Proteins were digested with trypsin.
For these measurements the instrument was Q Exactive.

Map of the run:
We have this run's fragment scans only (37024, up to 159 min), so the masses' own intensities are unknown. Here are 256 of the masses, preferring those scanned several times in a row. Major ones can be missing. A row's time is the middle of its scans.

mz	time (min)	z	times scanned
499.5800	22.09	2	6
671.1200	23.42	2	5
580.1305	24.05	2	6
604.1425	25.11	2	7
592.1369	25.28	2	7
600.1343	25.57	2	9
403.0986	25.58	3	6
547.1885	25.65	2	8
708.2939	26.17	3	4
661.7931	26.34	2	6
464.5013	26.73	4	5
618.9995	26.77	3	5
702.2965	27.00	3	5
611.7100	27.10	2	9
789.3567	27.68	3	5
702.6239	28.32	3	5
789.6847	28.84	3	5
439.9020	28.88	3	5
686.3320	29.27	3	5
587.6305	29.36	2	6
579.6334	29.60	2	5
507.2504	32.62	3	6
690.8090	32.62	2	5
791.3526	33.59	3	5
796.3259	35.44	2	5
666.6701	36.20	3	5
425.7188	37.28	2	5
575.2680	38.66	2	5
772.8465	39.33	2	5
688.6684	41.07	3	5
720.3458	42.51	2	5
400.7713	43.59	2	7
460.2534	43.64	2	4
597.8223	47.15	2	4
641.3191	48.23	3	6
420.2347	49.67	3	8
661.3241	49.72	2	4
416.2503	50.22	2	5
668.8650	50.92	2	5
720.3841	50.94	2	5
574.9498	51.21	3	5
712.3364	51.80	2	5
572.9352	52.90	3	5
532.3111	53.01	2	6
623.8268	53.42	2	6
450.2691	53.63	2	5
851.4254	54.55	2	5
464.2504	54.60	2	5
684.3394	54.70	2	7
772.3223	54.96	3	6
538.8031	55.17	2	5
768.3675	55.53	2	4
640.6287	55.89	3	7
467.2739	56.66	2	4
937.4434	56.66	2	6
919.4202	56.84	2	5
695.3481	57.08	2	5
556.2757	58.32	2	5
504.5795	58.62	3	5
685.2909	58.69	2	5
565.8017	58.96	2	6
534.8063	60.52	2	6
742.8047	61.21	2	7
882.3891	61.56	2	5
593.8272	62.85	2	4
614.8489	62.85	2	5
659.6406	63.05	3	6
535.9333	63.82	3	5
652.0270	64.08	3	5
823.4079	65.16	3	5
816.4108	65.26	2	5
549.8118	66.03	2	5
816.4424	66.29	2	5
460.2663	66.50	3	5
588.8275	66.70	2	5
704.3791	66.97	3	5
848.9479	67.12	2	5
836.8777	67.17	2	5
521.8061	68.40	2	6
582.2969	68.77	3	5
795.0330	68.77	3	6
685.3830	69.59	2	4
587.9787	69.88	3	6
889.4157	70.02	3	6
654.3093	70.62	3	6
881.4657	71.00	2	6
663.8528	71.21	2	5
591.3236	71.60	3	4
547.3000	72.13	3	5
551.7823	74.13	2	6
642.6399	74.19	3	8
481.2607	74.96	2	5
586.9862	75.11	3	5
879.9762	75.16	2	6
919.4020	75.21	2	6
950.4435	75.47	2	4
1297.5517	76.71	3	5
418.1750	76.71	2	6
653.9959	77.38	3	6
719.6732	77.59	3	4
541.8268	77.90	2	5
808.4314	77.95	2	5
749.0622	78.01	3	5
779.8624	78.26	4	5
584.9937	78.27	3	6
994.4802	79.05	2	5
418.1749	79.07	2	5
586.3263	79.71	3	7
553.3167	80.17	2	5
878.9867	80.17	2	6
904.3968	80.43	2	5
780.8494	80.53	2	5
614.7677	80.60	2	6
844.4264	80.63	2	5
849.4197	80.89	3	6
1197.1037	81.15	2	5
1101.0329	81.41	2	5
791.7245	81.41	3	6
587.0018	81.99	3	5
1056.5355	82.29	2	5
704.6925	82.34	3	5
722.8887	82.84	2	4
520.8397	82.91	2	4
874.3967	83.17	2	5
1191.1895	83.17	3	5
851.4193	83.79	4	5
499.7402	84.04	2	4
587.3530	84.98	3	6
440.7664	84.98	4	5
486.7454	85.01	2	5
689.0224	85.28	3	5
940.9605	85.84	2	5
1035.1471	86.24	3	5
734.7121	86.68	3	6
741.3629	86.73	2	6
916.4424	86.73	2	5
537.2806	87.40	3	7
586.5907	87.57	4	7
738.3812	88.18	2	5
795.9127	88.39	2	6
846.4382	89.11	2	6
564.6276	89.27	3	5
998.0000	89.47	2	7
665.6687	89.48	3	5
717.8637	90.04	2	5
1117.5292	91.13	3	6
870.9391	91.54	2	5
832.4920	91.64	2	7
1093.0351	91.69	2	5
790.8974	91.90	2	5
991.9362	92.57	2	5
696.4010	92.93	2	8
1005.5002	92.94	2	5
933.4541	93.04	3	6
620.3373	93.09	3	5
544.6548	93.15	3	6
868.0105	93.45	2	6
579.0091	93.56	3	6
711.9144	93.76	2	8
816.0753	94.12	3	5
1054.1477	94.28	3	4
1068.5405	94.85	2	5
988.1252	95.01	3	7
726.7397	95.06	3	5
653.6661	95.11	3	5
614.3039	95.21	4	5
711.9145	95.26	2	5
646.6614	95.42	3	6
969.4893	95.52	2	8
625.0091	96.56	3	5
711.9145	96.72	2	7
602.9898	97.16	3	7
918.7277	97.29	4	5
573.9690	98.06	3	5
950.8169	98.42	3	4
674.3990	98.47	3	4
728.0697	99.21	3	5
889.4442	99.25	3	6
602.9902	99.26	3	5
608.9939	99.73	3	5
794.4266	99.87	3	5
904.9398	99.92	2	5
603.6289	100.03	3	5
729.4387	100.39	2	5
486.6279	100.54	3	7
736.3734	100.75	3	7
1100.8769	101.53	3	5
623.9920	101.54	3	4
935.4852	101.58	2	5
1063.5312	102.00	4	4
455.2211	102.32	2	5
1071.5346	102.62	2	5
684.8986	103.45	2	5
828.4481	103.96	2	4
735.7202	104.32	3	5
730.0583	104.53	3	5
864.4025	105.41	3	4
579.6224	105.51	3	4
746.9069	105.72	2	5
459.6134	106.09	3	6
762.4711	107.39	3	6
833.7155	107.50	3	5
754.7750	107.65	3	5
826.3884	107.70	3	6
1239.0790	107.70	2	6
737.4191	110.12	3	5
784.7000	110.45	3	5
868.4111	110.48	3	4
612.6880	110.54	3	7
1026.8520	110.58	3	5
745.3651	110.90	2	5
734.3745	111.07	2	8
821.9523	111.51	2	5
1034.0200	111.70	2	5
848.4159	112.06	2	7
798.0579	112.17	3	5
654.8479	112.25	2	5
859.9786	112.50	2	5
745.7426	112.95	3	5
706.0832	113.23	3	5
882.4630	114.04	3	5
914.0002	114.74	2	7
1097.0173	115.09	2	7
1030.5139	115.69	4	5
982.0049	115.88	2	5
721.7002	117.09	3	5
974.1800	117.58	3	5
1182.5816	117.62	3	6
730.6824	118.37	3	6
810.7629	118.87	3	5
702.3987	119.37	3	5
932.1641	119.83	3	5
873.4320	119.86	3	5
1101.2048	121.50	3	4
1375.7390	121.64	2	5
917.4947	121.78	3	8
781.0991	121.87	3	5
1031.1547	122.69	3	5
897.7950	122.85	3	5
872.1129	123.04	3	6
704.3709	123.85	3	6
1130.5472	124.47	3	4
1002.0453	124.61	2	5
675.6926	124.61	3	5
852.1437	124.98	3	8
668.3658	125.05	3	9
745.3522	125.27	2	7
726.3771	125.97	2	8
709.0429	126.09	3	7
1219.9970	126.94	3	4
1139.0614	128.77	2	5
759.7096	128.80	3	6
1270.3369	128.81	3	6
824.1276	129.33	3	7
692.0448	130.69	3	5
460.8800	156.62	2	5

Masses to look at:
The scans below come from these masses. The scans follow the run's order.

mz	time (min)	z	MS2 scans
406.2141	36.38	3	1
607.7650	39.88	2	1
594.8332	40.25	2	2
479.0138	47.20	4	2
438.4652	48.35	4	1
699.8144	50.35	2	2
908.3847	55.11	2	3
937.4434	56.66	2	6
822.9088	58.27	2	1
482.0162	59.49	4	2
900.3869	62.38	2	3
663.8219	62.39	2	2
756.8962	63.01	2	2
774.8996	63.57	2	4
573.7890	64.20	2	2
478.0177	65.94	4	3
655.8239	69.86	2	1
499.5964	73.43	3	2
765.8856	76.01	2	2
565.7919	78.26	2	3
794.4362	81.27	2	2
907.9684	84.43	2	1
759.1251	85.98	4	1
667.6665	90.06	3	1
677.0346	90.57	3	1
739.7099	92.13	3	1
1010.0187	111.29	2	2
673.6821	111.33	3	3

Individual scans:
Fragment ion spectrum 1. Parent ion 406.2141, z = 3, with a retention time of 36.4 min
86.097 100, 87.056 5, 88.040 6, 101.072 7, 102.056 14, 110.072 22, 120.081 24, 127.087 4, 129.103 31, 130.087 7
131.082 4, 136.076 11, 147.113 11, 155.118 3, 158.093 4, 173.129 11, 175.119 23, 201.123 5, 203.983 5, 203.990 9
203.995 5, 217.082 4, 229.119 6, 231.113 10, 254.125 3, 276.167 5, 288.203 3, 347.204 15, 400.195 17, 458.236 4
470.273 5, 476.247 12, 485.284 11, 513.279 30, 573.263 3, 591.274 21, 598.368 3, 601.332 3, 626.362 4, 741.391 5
Rank 1: NREILDEATR (99%)
Ions assigned: 86.097 imm L/I, 513.279 b4, 175.119 y1, 591.274 y5, 400.195 b3, 347.204 y3, 102.056 imm E, 476.247 y4, 485.284 a4, 229.119 internal LD, 88.040 imm D, 201.123 internal LD-CO, 741.391 b6, 87.056 a1, 276.167 y2, 158.093 y1-NH3, 458.236 y4-H2O, 626.362 b5, 573.263 y5-H2O, 598.368 a5, 254.125 b2-NH3

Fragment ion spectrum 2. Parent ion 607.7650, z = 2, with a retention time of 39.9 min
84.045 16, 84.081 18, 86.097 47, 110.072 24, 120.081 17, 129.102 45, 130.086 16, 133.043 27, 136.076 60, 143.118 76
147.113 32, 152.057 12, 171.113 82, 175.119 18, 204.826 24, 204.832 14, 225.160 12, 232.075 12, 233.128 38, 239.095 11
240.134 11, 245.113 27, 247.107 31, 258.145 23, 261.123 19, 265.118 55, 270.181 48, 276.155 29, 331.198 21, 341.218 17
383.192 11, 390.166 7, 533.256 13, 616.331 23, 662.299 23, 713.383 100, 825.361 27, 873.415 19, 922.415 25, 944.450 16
Rank 1: EYPYEAADEK (99%)
Ions assigned: 136.076 imm Y, 265.118 a2, 129.102 y1-H2O, 147.113 y1, 276.155 y2, 825.361 y7, 922.415 y8, 662.299 y6, 258.145 y2-H2O, 84.081 imm K-NH3, 84.045 imm E-H2O, 130.086 y1-NH3, 533.256 y5, 390.166 b3

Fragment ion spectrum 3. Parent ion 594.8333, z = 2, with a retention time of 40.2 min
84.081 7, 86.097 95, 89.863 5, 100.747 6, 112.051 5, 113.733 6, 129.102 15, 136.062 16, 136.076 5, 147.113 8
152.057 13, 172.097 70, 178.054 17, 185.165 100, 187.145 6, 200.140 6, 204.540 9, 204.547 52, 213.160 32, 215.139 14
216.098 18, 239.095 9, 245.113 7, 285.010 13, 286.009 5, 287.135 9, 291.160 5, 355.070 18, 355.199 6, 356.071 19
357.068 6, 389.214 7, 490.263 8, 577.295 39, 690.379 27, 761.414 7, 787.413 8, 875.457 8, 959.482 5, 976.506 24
Rank 1: VLTNALSTNQK (99%)
Ions assigned: 185.165 a2, 86.097 imm L/I, 577.295 y5, 213.160 b2, 690.379 y6, 976.506 y9, 216.098 internal TN, 129.102 y1-H2O, 215.139 internal LT, 287.135 internal TNA, 147.113 y1, 490.263 y4, 875.457 y8, 389.214 y3, 84.081 imm K-NH3, 761.414 y7, 187.145 internal LT-CO, 959.482 y9-NH3

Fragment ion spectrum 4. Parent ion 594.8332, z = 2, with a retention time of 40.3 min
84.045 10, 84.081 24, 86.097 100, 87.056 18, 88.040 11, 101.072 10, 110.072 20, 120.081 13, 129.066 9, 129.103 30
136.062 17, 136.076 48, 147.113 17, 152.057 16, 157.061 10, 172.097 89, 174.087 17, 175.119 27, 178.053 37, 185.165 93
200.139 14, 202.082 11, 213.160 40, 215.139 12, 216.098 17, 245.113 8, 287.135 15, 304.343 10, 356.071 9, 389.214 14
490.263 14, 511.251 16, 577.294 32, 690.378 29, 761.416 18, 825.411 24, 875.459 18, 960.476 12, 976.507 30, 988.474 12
Same precursor as scan 3 and at about the same time. Shared peaks include that scan's y1, y3, y4, y5, y6, y7, y8 and y9.
Rank 1: VLTNALSTNQK (99%)
Ions assigned: 86.097 imm L/I, 185.165 a2, 213.160 b2, 577.294 y5, 129.103 y1-H2O, 976.507 y9, 690.378 y6, 84.081 imm K-NH3, 875.459 y8, 761.416 y7, 87.056 imm N, 216.098 internal TN, 147.113 y1, 287.135 internal TNA, 389.214 y3, 490.263 y4, 215.139 internal LT, 101.072 imm Q, 84.045 imm Q-NH3

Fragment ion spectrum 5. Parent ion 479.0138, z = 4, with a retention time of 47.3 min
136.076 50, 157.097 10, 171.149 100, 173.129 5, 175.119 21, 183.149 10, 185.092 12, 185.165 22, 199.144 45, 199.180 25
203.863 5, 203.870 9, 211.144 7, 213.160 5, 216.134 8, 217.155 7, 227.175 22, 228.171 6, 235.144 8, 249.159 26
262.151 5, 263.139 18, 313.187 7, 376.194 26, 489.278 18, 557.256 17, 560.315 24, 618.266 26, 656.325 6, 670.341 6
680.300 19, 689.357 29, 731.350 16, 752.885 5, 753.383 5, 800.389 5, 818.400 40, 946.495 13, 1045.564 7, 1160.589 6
Rank 1: VVLPSKEDVKEEAINSR (99%)
Ions assigned: 171.149 a2, 199.144 b2, 818.400 y7, 689.357 y6, 376.194 y3, 560.315 y5, 185.165 internal VL-CO, 175.119 y1, 489.278 y4, 557.256 internal PSKED, 946.495 y8, 185.092 internal PS, 183.149 internal LP-CO, 157.097 internal PS-CO, 216.134 internal SK, 313.187 internal PSK, 1045.564 y9, 211.144 internal LP, 656.325 internal PSKEDV, 228.171 internal VK, 1160.589 y10, 800.389 y7-H2O, 213.160 internal VL, 262.151 y2, 753.383 y13++ iso1, 752.885 y13++

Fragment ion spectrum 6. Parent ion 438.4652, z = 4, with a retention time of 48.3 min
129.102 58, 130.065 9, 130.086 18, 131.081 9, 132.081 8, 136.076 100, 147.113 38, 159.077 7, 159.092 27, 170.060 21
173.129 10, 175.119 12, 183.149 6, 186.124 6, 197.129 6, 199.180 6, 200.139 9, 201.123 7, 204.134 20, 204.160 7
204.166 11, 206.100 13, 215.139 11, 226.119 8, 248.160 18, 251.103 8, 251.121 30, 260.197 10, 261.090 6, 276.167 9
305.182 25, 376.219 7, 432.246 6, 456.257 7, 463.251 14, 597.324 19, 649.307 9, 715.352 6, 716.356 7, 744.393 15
Rank 1: DKWTHIAGTYDSATGK (90%)
Ions assigned: 136.076 imm Y, 129.102 y1-H2O, 147.113 y1, 159.092 imm W, 305.182 y3, 204.134 y2, 130.086 y1-NH3, 463.251 y5, 131.081 internal GT-CO, 226.119 b2-H2O, 376.219 y4, 159.077 internal GT, 186.124 y2-H2O

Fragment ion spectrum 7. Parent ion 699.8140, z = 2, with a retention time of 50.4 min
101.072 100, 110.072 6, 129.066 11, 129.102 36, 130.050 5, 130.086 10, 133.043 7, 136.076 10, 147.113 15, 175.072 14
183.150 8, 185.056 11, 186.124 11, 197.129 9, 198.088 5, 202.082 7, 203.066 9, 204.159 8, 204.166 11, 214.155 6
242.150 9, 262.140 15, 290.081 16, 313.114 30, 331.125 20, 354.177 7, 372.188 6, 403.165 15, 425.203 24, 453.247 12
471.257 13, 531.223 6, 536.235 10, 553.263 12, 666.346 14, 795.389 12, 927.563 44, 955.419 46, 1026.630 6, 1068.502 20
Rank 1: DSQIC(+57.02)ELQYDK (99%)
Ions assigned: 101.072 imm Q, 955.419 y7, 129.102 y1-H2O, 313.114 b3-H2O, 425.203 y3, 1068.502 y8, 331.125 b3, 290.081 internal C(+57.02)E, 147.113 y1, 403.165 internal IC(+57.02)E, 262.140 y2, 666.346 y5, 175.072 a2, 795.389 y6, 553.263 y4, 185.056 b2-H2O, 130.086 y1-NH3, 136.076 imm Y, 536.235 y4-NH3, 242.150 internal QI, 203.066 b2, 133.043 imm C(cam), 531.223 internal QIC(+57.02)E, 214.155 internal QI-CO

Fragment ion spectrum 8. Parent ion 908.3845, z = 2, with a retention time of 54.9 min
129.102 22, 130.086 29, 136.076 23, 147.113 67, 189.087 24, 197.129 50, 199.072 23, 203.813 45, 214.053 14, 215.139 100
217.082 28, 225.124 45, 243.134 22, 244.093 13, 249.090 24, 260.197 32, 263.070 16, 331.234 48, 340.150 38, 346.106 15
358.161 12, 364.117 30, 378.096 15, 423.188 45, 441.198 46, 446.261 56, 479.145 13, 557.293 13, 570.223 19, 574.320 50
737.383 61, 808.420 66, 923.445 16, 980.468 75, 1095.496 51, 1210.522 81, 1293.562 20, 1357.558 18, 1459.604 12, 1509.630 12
Rank 1: ELDTM(+15.99)DDGDAYQDALK (99%)
Ions assigned: 215.139 a2, 1210.522 y11, 980.468 y9, 147.113 y1, 808.420 y7, 737.383 y6, 446.261 y4, 1095.496 y10, 574.320 y5, 331.234 y3, 441.198 b4-H2O, 225.124 b2-H2O, 340.150 b3-H2O, 260.197 y2, 364.117 internal DTM(+15.99), 130.086 y1-NH3, 217.082 internal DT, 189.087 internal DT-CO, 249.090 internal TM(+15.99), 199.072 internal DT-H2O, 136.076 imm Y, 129.102 y1-H2O, 243.134 b2, 1293.562 y12-CH4SO, 1357.558 y12, 923.445 y8, 263.070 internal M(+15.99)D, 378.096 internal M(+15.99)DD, 346.106 internal DTM(+15.99)-H2O, 557.293 y5-NH3, 479.145 internal DTM(+15.99)D, 244.093 internal QD, 358.161 b3, 1509.630 y14-CH4SO

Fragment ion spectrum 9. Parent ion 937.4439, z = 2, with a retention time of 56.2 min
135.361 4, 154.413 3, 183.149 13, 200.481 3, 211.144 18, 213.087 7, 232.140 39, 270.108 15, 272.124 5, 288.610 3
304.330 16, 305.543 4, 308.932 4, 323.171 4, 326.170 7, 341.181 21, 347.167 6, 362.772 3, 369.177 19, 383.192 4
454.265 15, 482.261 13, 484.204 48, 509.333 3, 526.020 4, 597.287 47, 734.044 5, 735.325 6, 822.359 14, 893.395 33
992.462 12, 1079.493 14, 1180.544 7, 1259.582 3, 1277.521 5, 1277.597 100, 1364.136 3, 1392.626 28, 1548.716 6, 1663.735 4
Rank 1: IPDGVDPTSVASTASEDGR (99%)
Ions assigned: 1277.597 y13, 484.204 internal PDGVD, 597.287 b6, 232.140 y2, 893.395 y9, 1392.626 y14, 369.177 internal PDGV, 211.144 b2, 270.108 internal PDG, 454.265 a5, 1079.493 y11, 822.359 y8, 183.149 a2, 482.261 b5, 992.462 y10, 1180.544 y12, 326.170 b3, 213.087 internal PD, 1548.716 y16, 735.325 y7, 347.167 y3, 272.124 internal DGV, 1663.735 y17, 383.192 b4, 1259.582 y13-H2O

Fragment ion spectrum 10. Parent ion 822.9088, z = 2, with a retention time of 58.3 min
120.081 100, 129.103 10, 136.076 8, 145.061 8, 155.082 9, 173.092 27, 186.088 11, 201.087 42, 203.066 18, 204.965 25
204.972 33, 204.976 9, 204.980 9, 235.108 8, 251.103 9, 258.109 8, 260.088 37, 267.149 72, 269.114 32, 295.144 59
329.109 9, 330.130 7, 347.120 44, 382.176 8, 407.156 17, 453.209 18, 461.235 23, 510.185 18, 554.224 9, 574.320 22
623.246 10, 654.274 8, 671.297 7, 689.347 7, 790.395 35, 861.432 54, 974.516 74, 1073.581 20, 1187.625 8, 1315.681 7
Rank 1: AEEGANVLATDINAEK (99%)
Ions assigned: 974.516 y9, 861.432 y8, 201.087 b2, 790.395 y7, 173.092 a2, 461.235 y4, 574.320 y5, 1073.581 y10, 129.103 y1-H2O, 554.224 b6-H2O, 258.109 internal EGA, 654.274 b7-NH3, 1187.625 y11, 1315.681 y13, 689.347 y6, 671.297 b7, 330.130 b3

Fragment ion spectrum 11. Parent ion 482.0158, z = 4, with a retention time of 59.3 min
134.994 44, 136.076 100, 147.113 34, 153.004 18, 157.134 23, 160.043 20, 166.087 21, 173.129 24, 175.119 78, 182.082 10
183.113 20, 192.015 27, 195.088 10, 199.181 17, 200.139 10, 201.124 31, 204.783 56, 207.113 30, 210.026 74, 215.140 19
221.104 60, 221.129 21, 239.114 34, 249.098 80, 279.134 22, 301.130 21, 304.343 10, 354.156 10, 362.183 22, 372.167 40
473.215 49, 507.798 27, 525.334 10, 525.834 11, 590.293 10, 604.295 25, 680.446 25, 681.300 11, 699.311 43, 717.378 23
Rank 1: AYHTPEIVNRPM(+15.99)LVLR (90%)
Ions assigned: 136.076 imm Y, 175.119 y1, 473.215 b4, 699.311 b6, 372.167 b3, 207.113 a2, 507.798 y8++, 680.446 y6-CH4SO, 681.300 b6-H2O, 354.156 b3-H2O

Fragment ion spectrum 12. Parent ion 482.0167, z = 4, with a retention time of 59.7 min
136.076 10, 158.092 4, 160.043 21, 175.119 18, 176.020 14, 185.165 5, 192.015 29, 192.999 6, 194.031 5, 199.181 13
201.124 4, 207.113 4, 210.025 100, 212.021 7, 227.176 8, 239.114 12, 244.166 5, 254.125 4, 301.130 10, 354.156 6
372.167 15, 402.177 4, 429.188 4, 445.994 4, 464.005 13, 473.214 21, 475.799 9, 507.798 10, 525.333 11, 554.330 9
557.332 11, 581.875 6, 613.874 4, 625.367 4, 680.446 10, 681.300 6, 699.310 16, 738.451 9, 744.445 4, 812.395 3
The same precursor as scan 11 and at about the same time. Shared peaks include that scan's b3, b4, b6, y1 and y8++.
Rank 1: AYHTPEIVNRPM(+15.99)LVLR (90%)
Ions assigned: 473.214 b4, 175.119 y1, 699.310 b6, 372.167 b3, 525.333 y9-CH4SO++, 557.332 y9++, 507.798 y8++, 136.076 imm Y, 680.446 y6-CH4SO, 475.799 y8-CH4SO++, 581.875 y10-CH4SO++, 681.300 b6-H2O, 354.156 b3-H2O, 207.113 a2, 402.177 internal YHT, 744.445 y6, 158.092 y1-NH3, 613.874 y10++, 812.395 b7

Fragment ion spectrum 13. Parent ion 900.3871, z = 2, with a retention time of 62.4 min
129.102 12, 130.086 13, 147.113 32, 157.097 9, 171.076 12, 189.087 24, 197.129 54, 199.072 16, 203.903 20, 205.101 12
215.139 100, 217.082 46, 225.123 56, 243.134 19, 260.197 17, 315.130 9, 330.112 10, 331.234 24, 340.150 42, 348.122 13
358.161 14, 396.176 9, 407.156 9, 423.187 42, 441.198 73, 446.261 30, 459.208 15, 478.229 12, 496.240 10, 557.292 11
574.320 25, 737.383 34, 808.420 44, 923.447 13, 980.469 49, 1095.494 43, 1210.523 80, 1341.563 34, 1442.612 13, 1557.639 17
Relative to scan 8, the neutral mass is about 15.99 Da lighter. The peaks in common include scan 8's y4, y5, y6, y7, y8, y9, y10 and y11. Shifted by that mass: that scan's y12 to 1341.563.
Rank 1: ELDTMDDGDAYQDALK (99%)
Ions assigned: 215.139 a2, 1210.523 y11, 441.198 b4-H2O, 225.123 b2-H2O, 980.469 y9, 217.082 internal DT, 808.420 y7, 1095.494 y10, 340.150 b3-H2O, 1341.563 y12, 737.383 y6, 147.113 y1, 446.261 y4, 574.320 y5, 189.087 internal DT-CO, 331.234 y3, 243.134 b2, 260.197 y2, 1557.639 y14, 199.072 internal DT-H2O, 459.208 b4, 358.161 b3, 130.086 y1-NH3, 923.447 y8, 1442.612 y13, 348.122 internal DTM, 129.102 y1-H2O, 557.292 y5-NH3, 330.112 internal DTM-H2O, 407.156 internal YQD, 315.130 internal QDA

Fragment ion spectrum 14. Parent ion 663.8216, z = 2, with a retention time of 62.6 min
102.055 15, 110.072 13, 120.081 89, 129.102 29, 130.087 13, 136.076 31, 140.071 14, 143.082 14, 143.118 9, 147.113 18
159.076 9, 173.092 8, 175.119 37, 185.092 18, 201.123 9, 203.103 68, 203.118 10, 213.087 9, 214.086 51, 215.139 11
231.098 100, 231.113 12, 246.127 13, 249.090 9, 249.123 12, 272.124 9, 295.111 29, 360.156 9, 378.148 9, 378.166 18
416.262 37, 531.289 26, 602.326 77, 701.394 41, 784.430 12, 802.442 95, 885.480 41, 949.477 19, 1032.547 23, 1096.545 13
Rank 1: TEFM(+15.99)TVADQLR (99%)
Ions assigned: 231.098 b2, 802.442 y7, 120.081 imm F, 602.326 y5, 203.103 a2, 885.480 y8-CH4SO, 701.394 y6, 175.119 y1, 416.262 y3, 295.111 internal FM(+15.99), 531.289 y4, 1032.547 y9-CH4SO, 949.477 y8, 378.166 b3, 102.055 imm E, 1096.545 y9, 784.430 y7-H2O, 213.087 b2-H2O, 249.090 internal M(+15.99)T, 360.156 b3-H2O, 201.123 internal TV

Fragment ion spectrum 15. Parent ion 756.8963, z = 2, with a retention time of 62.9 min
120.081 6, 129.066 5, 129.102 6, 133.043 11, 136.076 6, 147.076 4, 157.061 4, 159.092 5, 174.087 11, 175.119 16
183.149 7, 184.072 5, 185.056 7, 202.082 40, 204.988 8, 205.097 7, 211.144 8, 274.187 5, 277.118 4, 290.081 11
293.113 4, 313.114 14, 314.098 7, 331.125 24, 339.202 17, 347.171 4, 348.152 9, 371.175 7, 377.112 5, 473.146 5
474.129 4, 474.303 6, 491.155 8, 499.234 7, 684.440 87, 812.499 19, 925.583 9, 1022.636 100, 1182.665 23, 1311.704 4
Rank 1: NSEC(+57.02)PLQPITVVR (99%)
Ions assigned: 1022.636 y9, 684.440 y6, 202.082 b2, 331.125 b3, 1182.665 y10, 812.499 y7, 339.202 internal PLQ, 175.119 y1, 313.114 b3-H2O, 290.081 internal EC(+57.02), 133.043 imm C(cam), 174.087 a2, 925.583 y8, 491.155 b4, 211.144 internal PL, 185.056 b2-NH3, 314.098 b3-NH3, 371.175 internal C(+57.02)PL, 183.149 internal PL-CO, 499.234 internal C(+57.02)PLQ, 474.303 y4, 184.072 b2-H2O, 473.146 b4-H2O, 274.187 y2, 377.112 internal SEC(+57.02), 474.129 b4-NH3, 1311.704 y11

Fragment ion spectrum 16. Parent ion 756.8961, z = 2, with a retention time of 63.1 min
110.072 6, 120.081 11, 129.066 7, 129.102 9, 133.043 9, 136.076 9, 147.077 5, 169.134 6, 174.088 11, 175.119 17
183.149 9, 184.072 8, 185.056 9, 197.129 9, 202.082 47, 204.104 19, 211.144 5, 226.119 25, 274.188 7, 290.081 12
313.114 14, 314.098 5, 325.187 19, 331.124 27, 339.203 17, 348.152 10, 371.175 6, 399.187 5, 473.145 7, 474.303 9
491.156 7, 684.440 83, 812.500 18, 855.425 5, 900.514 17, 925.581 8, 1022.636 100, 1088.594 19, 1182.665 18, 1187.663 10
Same precursor as scan 15 and at about the same time. The peaks in common include that scan's y1, y2, y4, y6, y7, y8, y9 and y10.
Rank 1: NSEC(+57.02)PLQPITVVR (99%)
Ions assigned: 1022.636 y9, 684.440 y6, 202.082 b2, 331.124 b3, 226.119 internal QP, 1182.665 y10, 812.500 y7, 175.119 y1, 339.203 internal PLQ, 313.114 b3-H2O, 290.081 internal EC(+57.02), 174.088 a2, 133.043 imm C(cam), 474.303 y4, 183.149 internal PL-CO, 185.056 b2-NH3, 184.072 b2-H2O, 925.581 y8, 491.156 b4, 473.145 b4-H2O, 274.188 y2, 371.175 internal C(+57.02)PL, 211.144 internal PL, 314.098 b3-NH3
Probable second peptide in the scan: VPQVSTPTLVEVSR (2+, m/z 756.43): 197.129 b2, 325.187 b3, 900.514 y8, 1088.594 y10, 1187.663 y11

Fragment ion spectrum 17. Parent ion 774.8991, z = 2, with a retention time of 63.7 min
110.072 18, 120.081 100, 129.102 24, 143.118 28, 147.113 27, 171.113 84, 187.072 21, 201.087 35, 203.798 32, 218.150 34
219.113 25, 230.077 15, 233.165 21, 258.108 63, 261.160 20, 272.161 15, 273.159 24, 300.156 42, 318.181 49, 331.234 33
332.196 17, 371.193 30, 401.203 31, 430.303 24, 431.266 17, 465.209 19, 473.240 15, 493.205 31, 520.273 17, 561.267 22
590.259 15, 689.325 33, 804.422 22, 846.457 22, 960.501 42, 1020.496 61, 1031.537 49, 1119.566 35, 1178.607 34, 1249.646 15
Rank 1: LGEAFANSDDVVIAK (99%)
Ions assigned: 120.081 imm F, 171.113 b2, 258.108 internal GEA, 1031.537 y10, 300.156 b3, 960.501 y9, 201.087 internal EA, 1178.607 y11, 218.150 y2, 331.234 y3, 371.193 b4, 143.118 a2, 147.113 y1, 219.113 internal AF, 430.303 y4, 129.102 y1-H2O, 846.457 y8, 187.072 internal GE, 272.161 a3, 1249.646 y12

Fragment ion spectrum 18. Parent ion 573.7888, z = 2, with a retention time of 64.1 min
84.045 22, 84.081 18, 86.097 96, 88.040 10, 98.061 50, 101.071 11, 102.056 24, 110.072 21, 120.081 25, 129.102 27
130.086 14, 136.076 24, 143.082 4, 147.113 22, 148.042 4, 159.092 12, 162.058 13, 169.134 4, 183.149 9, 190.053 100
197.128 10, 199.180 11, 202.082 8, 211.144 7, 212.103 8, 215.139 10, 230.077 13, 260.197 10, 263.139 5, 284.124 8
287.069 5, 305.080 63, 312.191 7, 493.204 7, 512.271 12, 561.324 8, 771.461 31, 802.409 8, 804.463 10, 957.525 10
Rank 1: (+42.01)-M(+15.99)DAPLTAELK (99%)
Ions assigned: 190.053 b1, 86.097 imm L/I, 305.080 b2, 771.461 y7, 129.102 y1-H2O, 102.056 imm E, 84.045 imm E-H2O, 147.113 y1, 84.081 imm K-NH3, 130.086 y1-NH3, 162.058 a1, 512.271 internal PLTAE, 215.139 internal LT, 88.040 imm D, 957.525 y9, 260.197 y2, 197.128 internal LT-H2O, 183.149 internal PL-CO, 284.124 internal DAP, 561.324 y5, 211.144 internal PL, 312.191 internal PLT, 287.069 b2-H2O

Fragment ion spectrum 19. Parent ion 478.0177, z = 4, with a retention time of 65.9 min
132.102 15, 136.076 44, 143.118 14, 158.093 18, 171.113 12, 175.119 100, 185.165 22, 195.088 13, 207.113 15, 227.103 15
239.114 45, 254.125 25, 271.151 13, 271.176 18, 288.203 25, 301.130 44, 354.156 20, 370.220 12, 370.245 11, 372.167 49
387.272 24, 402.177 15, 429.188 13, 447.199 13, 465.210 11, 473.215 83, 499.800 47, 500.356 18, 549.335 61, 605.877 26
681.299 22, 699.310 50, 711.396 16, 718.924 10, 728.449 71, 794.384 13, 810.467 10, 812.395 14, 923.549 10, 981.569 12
Against scan 11, this peptide measures about 15.99 Da lighter. Shared peaks include scan 11's b3, b4, b6 and y1. Moved by the same mass, divided by the ion's charge: that scan's y8++ to 499.800.
Rank 1: AYHTPEIVNRPMLVLR (99%)
Ions assigned: 175.119 y1, 473.215 b4, 728.449 y6, 549.335 y9++, 699.310 b6, 372.167 b3, 499.800 y8++, 239.114 internal HT, 301.130 internal YH, 136.076 imm Y, 605.877 y10++, 288.203 y2, 387.272 y3, 681.299 b6-H2O, 354.156 b3-H2O, 500.356 y4, 158.093 y1-NH3, 271.176 y2-NH3, 207.113 a2, 227.103 internal PE, 402.177 internal YHT, 812.395 b7, 794.384 b7-H2O, 271.151 internal NR, 981.569 y8-NH3, 370.220 internal VNR, 465.210 internal HTPE, 370.245 y3-NH3, 718.924 y12++

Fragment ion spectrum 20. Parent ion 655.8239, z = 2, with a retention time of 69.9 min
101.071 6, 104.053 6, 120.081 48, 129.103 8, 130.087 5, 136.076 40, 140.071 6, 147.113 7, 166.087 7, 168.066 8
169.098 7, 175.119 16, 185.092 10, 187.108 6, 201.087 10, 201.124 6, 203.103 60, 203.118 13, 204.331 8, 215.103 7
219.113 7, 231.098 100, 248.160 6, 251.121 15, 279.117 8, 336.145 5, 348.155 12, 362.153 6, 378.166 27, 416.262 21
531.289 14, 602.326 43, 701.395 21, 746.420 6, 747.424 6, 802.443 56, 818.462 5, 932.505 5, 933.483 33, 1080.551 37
Relative to scan 14, this peptide measures about 16.00 Da lighter. Shared peaks include scan 14's b2, b3, y1, y3, y4, y5, y6 and y7. Moved by the same mass: that scan's y8 to 933.483, y9 to 1080.551.
Rank 1: TEFMTVADQLR (99%)
Ions assigned: 231.098 b2, 203.103 a2, 802.443 y7, 120.081 imm F, 602.326 y5, 1080.551 y9, 933.483 y8, 378.166 b3, 416.262 y3, 701.395 y6, 175.119 y1, 251.121 internal FM-CO, 531.289 y4, 279.117 internal FM, 101.071 imm Q, 201.124 internal TV, 104.053 imm M

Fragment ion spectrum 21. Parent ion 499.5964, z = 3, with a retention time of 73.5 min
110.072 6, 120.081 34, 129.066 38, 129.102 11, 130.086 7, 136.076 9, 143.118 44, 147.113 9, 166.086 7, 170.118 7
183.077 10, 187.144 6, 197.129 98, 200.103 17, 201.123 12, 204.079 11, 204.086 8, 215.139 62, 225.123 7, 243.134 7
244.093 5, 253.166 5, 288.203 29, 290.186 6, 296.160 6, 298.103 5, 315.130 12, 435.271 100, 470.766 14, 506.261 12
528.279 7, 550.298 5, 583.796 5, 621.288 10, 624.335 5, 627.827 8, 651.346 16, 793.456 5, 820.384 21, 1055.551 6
Rank 1: AQELDRAFMFLR (55%); something else (45%)
Ions assigned: 435.271 y3, 120.081 imm F, 288.203 y2, 200.103 b2, 470.766 y7++, 183.077 b2-NH3, 528.279 y8++, 1055.551 y8

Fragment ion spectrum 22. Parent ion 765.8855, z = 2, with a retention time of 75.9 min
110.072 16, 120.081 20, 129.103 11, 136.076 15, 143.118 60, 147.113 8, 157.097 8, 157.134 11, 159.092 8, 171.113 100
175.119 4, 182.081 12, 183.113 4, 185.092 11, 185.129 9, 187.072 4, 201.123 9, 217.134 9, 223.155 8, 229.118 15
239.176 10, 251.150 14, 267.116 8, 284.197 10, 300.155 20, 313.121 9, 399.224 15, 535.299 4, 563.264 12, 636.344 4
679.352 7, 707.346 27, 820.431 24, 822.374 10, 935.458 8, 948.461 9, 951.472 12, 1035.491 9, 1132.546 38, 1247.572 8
Rank 1: VAIDPSTGNLHIMY (99%)
Ions assigned: 171.113 b2, 143.118 a2, 1132.546 y10, 707.346 y13-H2O++, 300.155 internal AID, 110.072 imm H, 229.118 internal ID, 136.076 imm Y, 399.224 b4, 251.150 internal LH, 563.264 y4, 182.081 y1, 951.472 b10-NH3, 157.134 internal AI-CO, 185.092 internal PS, 284.197 b3, 948.461 y8, 185.129 internal AI, 1035.491 y9, 313.121 y2, 201.123 internal ID-CO, 157.097 internal PS-CO, 223.155 internal LH-CO, 1247.572 y11

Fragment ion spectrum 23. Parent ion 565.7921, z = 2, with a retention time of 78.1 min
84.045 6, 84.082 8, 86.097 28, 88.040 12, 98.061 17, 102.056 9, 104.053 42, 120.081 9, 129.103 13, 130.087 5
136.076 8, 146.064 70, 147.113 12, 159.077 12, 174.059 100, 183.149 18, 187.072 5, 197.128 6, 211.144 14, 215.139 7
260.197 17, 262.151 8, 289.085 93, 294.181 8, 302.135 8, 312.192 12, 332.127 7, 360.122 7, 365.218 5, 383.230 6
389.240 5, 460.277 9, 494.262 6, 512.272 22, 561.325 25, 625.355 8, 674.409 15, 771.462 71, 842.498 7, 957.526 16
Against scan 18, the neutral mass is about 15.99 Da lighter. Shared peaks include scan 18's y1, y2, y5, y7 and y9. Moved by the same mass: that scan's b1 to 174.059, b2 to 289.085.
Rank 1: (+42.01)-MDAPLTAELK (99%)
Ions assigned: 174.059 b1, 289.085 b2, 771.462 y7, 146.064 a1, 104.053 imm M, 86.097 imm L/I, 561.325 y5, 512.272 internal PLTAE, 183.149 internal PL-CO, 260.197 y2, 957.526 y9, 674.409 y6, 211.144 internal PL, 129.103 y1-H2O, 159.077 internal DA-CO, 312.192 internal PLT, 88.040 imm D, 147.113 y1, 460.277 y4, 102.056 imm E, 84.082 imm K-NH3, 302.135 internal TAE, 625.355 internal PLTAEL, 294.181 internal PLT-H2O, 842.498 y8, 360.122 b3, 332.127 a3, 215.139 internal LT, 197.128 internal LT-H2O, 383.230 internal APLT, 84.045 imm E-H2O, 187.072 internal DA, 130.087 y1-NH3, 389.240 y3

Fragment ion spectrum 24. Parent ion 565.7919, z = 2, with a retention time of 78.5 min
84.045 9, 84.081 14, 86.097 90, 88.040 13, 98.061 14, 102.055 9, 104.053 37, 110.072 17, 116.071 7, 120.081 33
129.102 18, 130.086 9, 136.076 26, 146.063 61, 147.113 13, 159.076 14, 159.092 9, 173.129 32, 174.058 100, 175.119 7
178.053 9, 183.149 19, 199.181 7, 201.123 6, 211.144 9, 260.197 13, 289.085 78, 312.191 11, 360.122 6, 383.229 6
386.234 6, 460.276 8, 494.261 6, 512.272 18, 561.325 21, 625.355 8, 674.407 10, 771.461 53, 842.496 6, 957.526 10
The same precursor as scan 23 and at about the same time. Shared peaks include that scan's y1, y2, y4, y5, y6, y7, y8 and y9.
Rank 1: (+42.01)-MDAPLTAELK (99%)
Ions assigned: 174.058 b1, 86.097 imm L/I, 289.085 b2, 146.063 a1, 771.461 y7, 104.053 imm M, 561.325 y5, 183.149 internal PL-CO, 129.102 y1-H2O, 512.272 internal PLTAE, 84.081 imm K-NH3, 260.197 y2, 88.040 imm D, 147.113 y1, 312.191 internal PLT, 674.407 y6, 957.526 y9, 211.144 internal PL, 84.045 imm E-H2O, 102.055 imm E, 130.086 y1-NH3, 625.355 internal PLTAEL, 460.276 y4, 386.234 y7++, 360.122 b3, 842.496 y8, 383.229 internal APLT

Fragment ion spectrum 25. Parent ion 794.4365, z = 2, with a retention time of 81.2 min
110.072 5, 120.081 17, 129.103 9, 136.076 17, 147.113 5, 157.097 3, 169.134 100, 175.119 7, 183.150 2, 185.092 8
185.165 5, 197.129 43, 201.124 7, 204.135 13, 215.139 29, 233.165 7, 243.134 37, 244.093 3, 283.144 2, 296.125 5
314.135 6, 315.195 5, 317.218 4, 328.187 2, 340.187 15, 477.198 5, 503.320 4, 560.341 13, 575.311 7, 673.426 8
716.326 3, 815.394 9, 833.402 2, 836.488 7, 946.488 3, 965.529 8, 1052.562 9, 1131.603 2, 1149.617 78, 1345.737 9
Rank 1: LEPVPSEYLGSVIGK (99%)
Ions assigned: 169.134 internal PV-CO, 1149.617 y11, 197.129 internal PV, 243.134 b2, 215.139 a2, 136.076 imm Y, 340.187 b3, 560.341 y6, 204.135 y2, 129.103 y1-H2O, 1345.737 y13, 1052.562 y10, 965.529 y9, 185.092 internal PS, 673.426 y7, 575.311 y11++, 836.488 y8, 314.135 internal PSE, 296.125 internal PSE-H2O, 147.113 y1, 477.198 internal PSEY, 503.320 y5, 317.218 y3, 157.097 internal PS-CO, 1131.603 y11-H2O

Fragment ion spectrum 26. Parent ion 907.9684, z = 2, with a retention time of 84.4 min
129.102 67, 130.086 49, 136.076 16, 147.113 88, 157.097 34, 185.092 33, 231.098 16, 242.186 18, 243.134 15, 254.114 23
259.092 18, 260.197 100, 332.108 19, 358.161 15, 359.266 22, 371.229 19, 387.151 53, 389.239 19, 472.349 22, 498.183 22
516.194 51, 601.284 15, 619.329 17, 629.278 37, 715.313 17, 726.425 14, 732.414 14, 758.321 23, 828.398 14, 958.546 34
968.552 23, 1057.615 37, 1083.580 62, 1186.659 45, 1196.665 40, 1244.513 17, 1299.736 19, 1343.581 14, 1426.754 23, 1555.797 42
Rank 1: PSSDEIEVEEEVLVLK (99%)
Ions assigned: 260.197 y2, 147.113 y1, 129.102 y1-H2O, 387.151 b4, 516.194 b5, 130.086 y1-NH3, 1186.659 y10, 629.278 b6, 1057.615 y9, 157.097 a2, 958.546 y8, 185.092 b2, 758.321 b7, 254.114 b3-H2O, 359.266 y3, 472.349 y4, 498.183 b5-H2O, 1299.736 y11, 332.108 internal SDE, 242.186 y2-H2O, 259.092 internal EE, 1244.513 b11, 231.098 internal EE-CO, 243.134 internal EI, 601.284 a6, 358.161 internal DEI, 1343.581 b12

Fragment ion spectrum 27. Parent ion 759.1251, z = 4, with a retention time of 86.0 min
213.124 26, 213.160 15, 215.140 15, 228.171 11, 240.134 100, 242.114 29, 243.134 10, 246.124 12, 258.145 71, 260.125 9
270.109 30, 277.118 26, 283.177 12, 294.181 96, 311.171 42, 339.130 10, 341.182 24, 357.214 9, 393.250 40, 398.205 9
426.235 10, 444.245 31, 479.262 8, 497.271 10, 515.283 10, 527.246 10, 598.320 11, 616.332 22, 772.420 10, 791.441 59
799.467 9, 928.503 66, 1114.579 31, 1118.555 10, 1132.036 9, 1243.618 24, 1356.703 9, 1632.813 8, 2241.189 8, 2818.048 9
Rank 1: GVTASVKEPGDSSWFELEWHGNQVVFK (90%)
Ions assigned: 240.134 b3-H2O, 294.181 y2, 258.145 b3, 928.503 y8, 791.441 y7, 311.171 b4-H2O, 393.250 y3, 444.245 internal SVKE, 1114.579 y9, 270.109 internal PGD, 242.114 internal TAS-H2O, 277.118 internal FE, 1243.618 y10, 215.140 internal EL-CO, 228.171 internal VK, 772.420 b8, 243.134 internal EL, 426.235 b9-H2O++, 515.283 b6, 497.271 b6-H2O, 357.214 internal VKE, 1356.703 y11, 398.205 b5-H2O, 260.125 internal TAS, 1632.813 y13

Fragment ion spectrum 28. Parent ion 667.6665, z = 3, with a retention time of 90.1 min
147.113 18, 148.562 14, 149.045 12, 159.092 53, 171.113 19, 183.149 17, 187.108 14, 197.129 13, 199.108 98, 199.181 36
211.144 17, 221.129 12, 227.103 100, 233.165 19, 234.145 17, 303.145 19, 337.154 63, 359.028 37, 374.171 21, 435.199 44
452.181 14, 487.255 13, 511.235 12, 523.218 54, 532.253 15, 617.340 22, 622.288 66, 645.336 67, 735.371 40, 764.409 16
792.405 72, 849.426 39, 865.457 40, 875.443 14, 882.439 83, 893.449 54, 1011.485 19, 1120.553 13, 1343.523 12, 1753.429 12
Rank 1: YRDPLFTPEFIVADCSK (99%)
Ions assigned: 227.103 internal PE, 199.108 internal TP, 882.439 y8, 792.405 b6, 645.336 b5, 622.288 y6, 337.154 y3, 523.218 y5, 893.449 b7, 435.199 b3, 865.457 a7, 735.371 y7, 617.340 a5, 374.171 internal PEF, 303.145 b2-NH3, 1011.485 y9, 171.113 internal VA, 147.113 y1, 211.144 internal PL, 183.149 internal PL-CO, 234.145 y2, 764.409 a6, 532.253 b4, 452.181 y4, 875.443 b7-H2O, 487.255 internal PEFI

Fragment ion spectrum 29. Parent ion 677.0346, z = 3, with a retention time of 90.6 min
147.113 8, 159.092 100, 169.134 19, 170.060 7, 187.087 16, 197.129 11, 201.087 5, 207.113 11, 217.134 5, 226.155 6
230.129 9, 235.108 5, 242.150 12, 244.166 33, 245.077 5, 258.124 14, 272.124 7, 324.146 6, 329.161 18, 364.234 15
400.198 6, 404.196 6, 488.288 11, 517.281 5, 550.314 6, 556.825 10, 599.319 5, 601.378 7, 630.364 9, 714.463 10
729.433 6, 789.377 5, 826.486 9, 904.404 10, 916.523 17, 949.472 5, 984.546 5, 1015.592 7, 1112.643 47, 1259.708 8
Rank 1: AAWAEAGLFPVSDLANLRK (98%)
Ions assigned: 159.092 imm W, 1112.643 y10, 169.134 internal PV-CO, 329.161 b3, 916.523 y8, 258.124 internal AW, 242.150 internal AGL, 197.129 internal PV, 714.463 y6, 556.825 y10++, 230.129 internal AW-CO, 630.364 y11++, 147.113 y1, 1259.708 y11, 1015.592 y9, 601.378 y5, 272.124 internal AEA, 400.198 b4, 201.087 internal AE

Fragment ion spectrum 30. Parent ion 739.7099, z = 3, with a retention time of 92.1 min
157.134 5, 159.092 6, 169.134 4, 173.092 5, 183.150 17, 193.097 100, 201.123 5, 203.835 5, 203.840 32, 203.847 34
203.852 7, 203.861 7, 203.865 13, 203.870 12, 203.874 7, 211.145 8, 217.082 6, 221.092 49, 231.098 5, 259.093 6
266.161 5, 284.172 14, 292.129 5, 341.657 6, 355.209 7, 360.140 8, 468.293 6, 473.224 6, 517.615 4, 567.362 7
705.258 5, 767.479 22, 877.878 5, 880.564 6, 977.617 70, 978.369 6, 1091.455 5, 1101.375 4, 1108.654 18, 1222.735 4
Rank 1: GYATDETEELMPLTVVLAHK (99%)
Ions assigned: 193.097 a2, 977.617 y9, 221.092 b2, 767.479 y7, 1108.654 y10, 183.150 internal PL-CO, 284.172 y2, 211.145 internal PL, 360.140 internal ETE, 567.362 y5, 355.209 y3, 978.369 b9-H2O, 880.564 y8, 259.093 internal EE, 217.082 internal TD, 473.224 internal TEEL, 468.293 y4, 266.161 y2-H2O, 173.092 internal AT, 292.129 b3, 1091.455 b10-H2O, 201.123 internal TV, 231.098 internal ET

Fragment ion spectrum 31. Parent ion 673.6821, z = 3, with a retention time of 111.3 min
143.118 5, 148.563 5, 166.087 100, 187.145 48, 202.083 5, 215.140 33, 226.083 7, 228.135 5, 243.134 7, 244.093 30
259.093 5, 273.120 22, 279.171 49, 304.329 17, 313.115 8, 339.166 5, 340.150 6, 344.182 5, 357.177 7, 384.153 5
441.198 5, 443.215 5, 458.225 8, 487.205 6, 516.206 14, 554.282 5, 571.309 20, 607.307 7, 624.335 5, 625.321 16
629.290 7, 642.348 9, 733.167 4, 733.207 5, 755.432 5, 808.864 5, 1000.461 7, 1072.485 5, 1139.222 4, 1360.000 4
Rank 1: TLENLALEEIDQSNAVLF (90%)
Ions assigned: 166.087 y1, 279.171 y2, 187.145 a2, 215.140 b2, 244.093 internal EN, 273.120 internal SNA, 571.309 b5, 625.321 b6-NH3, 642.348 b6, 458.225 b4, 226.083 internal EN-H2O, 357.177 internal LEN, 243.134 internal LE, 487.205 internal EEID, 443.215 internal ALEE, 259.093 internal EE, 228.135 internal NL, 441.198 b4-NH3, 344.182 b3, 202.083 internal SN, 554.282 b5-NH3, 339.166 internal LEN-H2O, 624.335 b6-H2O, 755.432 b7

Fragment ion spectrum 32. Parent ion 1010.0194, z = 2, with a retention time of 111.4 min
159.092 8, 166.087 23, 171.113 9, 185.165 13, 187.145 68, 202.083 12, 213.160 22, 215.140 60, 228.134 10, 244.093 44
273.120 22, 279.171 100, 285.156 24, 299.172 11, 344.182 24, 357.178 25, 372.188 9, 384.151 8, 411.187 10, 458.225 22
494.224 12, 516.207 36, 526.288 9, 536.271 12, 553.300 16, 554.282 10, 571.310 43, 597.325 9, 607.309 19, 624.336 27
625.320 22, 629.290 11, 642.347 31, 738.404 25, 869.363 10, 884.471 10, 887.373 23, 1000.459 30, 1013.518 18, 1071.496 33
Same neutral mass as scan 31, at another charge and at about the same time. Shared peaks include that scan's b2, b3, b4, b5, b6, y1 and y2.
Rank 1: TLENLALEEIDQSNAVLF (99%)
Ions assigned: 279.171 y2, 187.145 a2, 215.140 b2, 244.093 internal EN, 571.310 b5, 642.347 b6, 624.336 b6-H2O, 738.404 b7-NH3, 357.178 internal LEN, 344.182 b3, 285.156 internal NAV, 166.087 y1, 213.160 internal VL, 458.225 b4, 273.120 internal SNA, 625.320 b6-NH3, 1013.518 b9, 553.300 b5-H2O, 185.165 internal VL-CO, 202.083 internal SN, 299.172 internal NLA, 554.282 b5-NH3, 228.134 internal NL, 884.471 b8, 372.188 internal SNAV, 171.113 internal AV

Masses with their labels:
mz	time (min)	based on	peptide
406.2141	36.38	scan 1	NREILDEATR
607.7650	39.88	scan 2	EYPYEAADEK
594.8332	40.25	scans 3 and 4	VLTNALSTNQK
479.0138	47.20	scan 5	VVLPSKEDVKEEAINSR
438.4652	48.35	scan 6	DKWTHIAGTYDSATGK
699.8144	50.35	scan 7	DSQIC(+57.02)ELQYDK
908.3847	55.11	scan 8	ELDTM(+15.99)DDGDAYQDALK
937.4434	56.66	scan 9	IPDGVDPTSVASTASEDGR
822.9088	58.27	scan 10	AEEGANVLATDINAEK
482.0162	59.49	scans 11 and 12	AYHTPEIVNRPM(+15.99)LVLR
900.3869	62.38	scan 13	ELDTMDDGDAYQDALK
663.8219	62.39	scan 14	TEFM(+15.99)TVADQLR
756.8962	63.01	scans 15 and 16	NSEC(+57.02)PLQPITVVR
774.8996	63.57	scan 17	LGEAFANSDDVVIAK
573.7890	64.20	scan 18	(+42.01)-M(+15.99)DAPLTAELK
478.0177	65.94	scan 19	AYHTPEIVNRPMLVLR
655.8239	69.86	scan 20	TEFMTVADQLR
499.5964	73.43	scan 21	AQELDRAFMFLR (uncertain)
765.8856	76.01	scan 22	VAIDPSTGNLHIMY
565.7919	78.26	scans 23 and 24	(+42.01)-MDAPLTAELK
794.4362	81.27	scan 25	LEPVPSEYLGSVIGK
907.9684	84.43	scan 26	PSSDEIEVEEEVLVLK
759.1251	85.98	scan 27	GVTASVKEPGDSSWFELEWHGNQVVFK
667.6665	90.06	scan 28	YRDPLFTPEFIVADCSK
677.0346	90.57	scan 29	AAWAEAGLFPVSDLANLRK
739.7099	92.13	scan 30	GYATDETEELMPLTVVLAHK
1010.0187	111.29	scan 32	TLENLALEEIDQSNAVLF
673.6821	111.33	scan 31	TLENLALEEIDQSNAVLF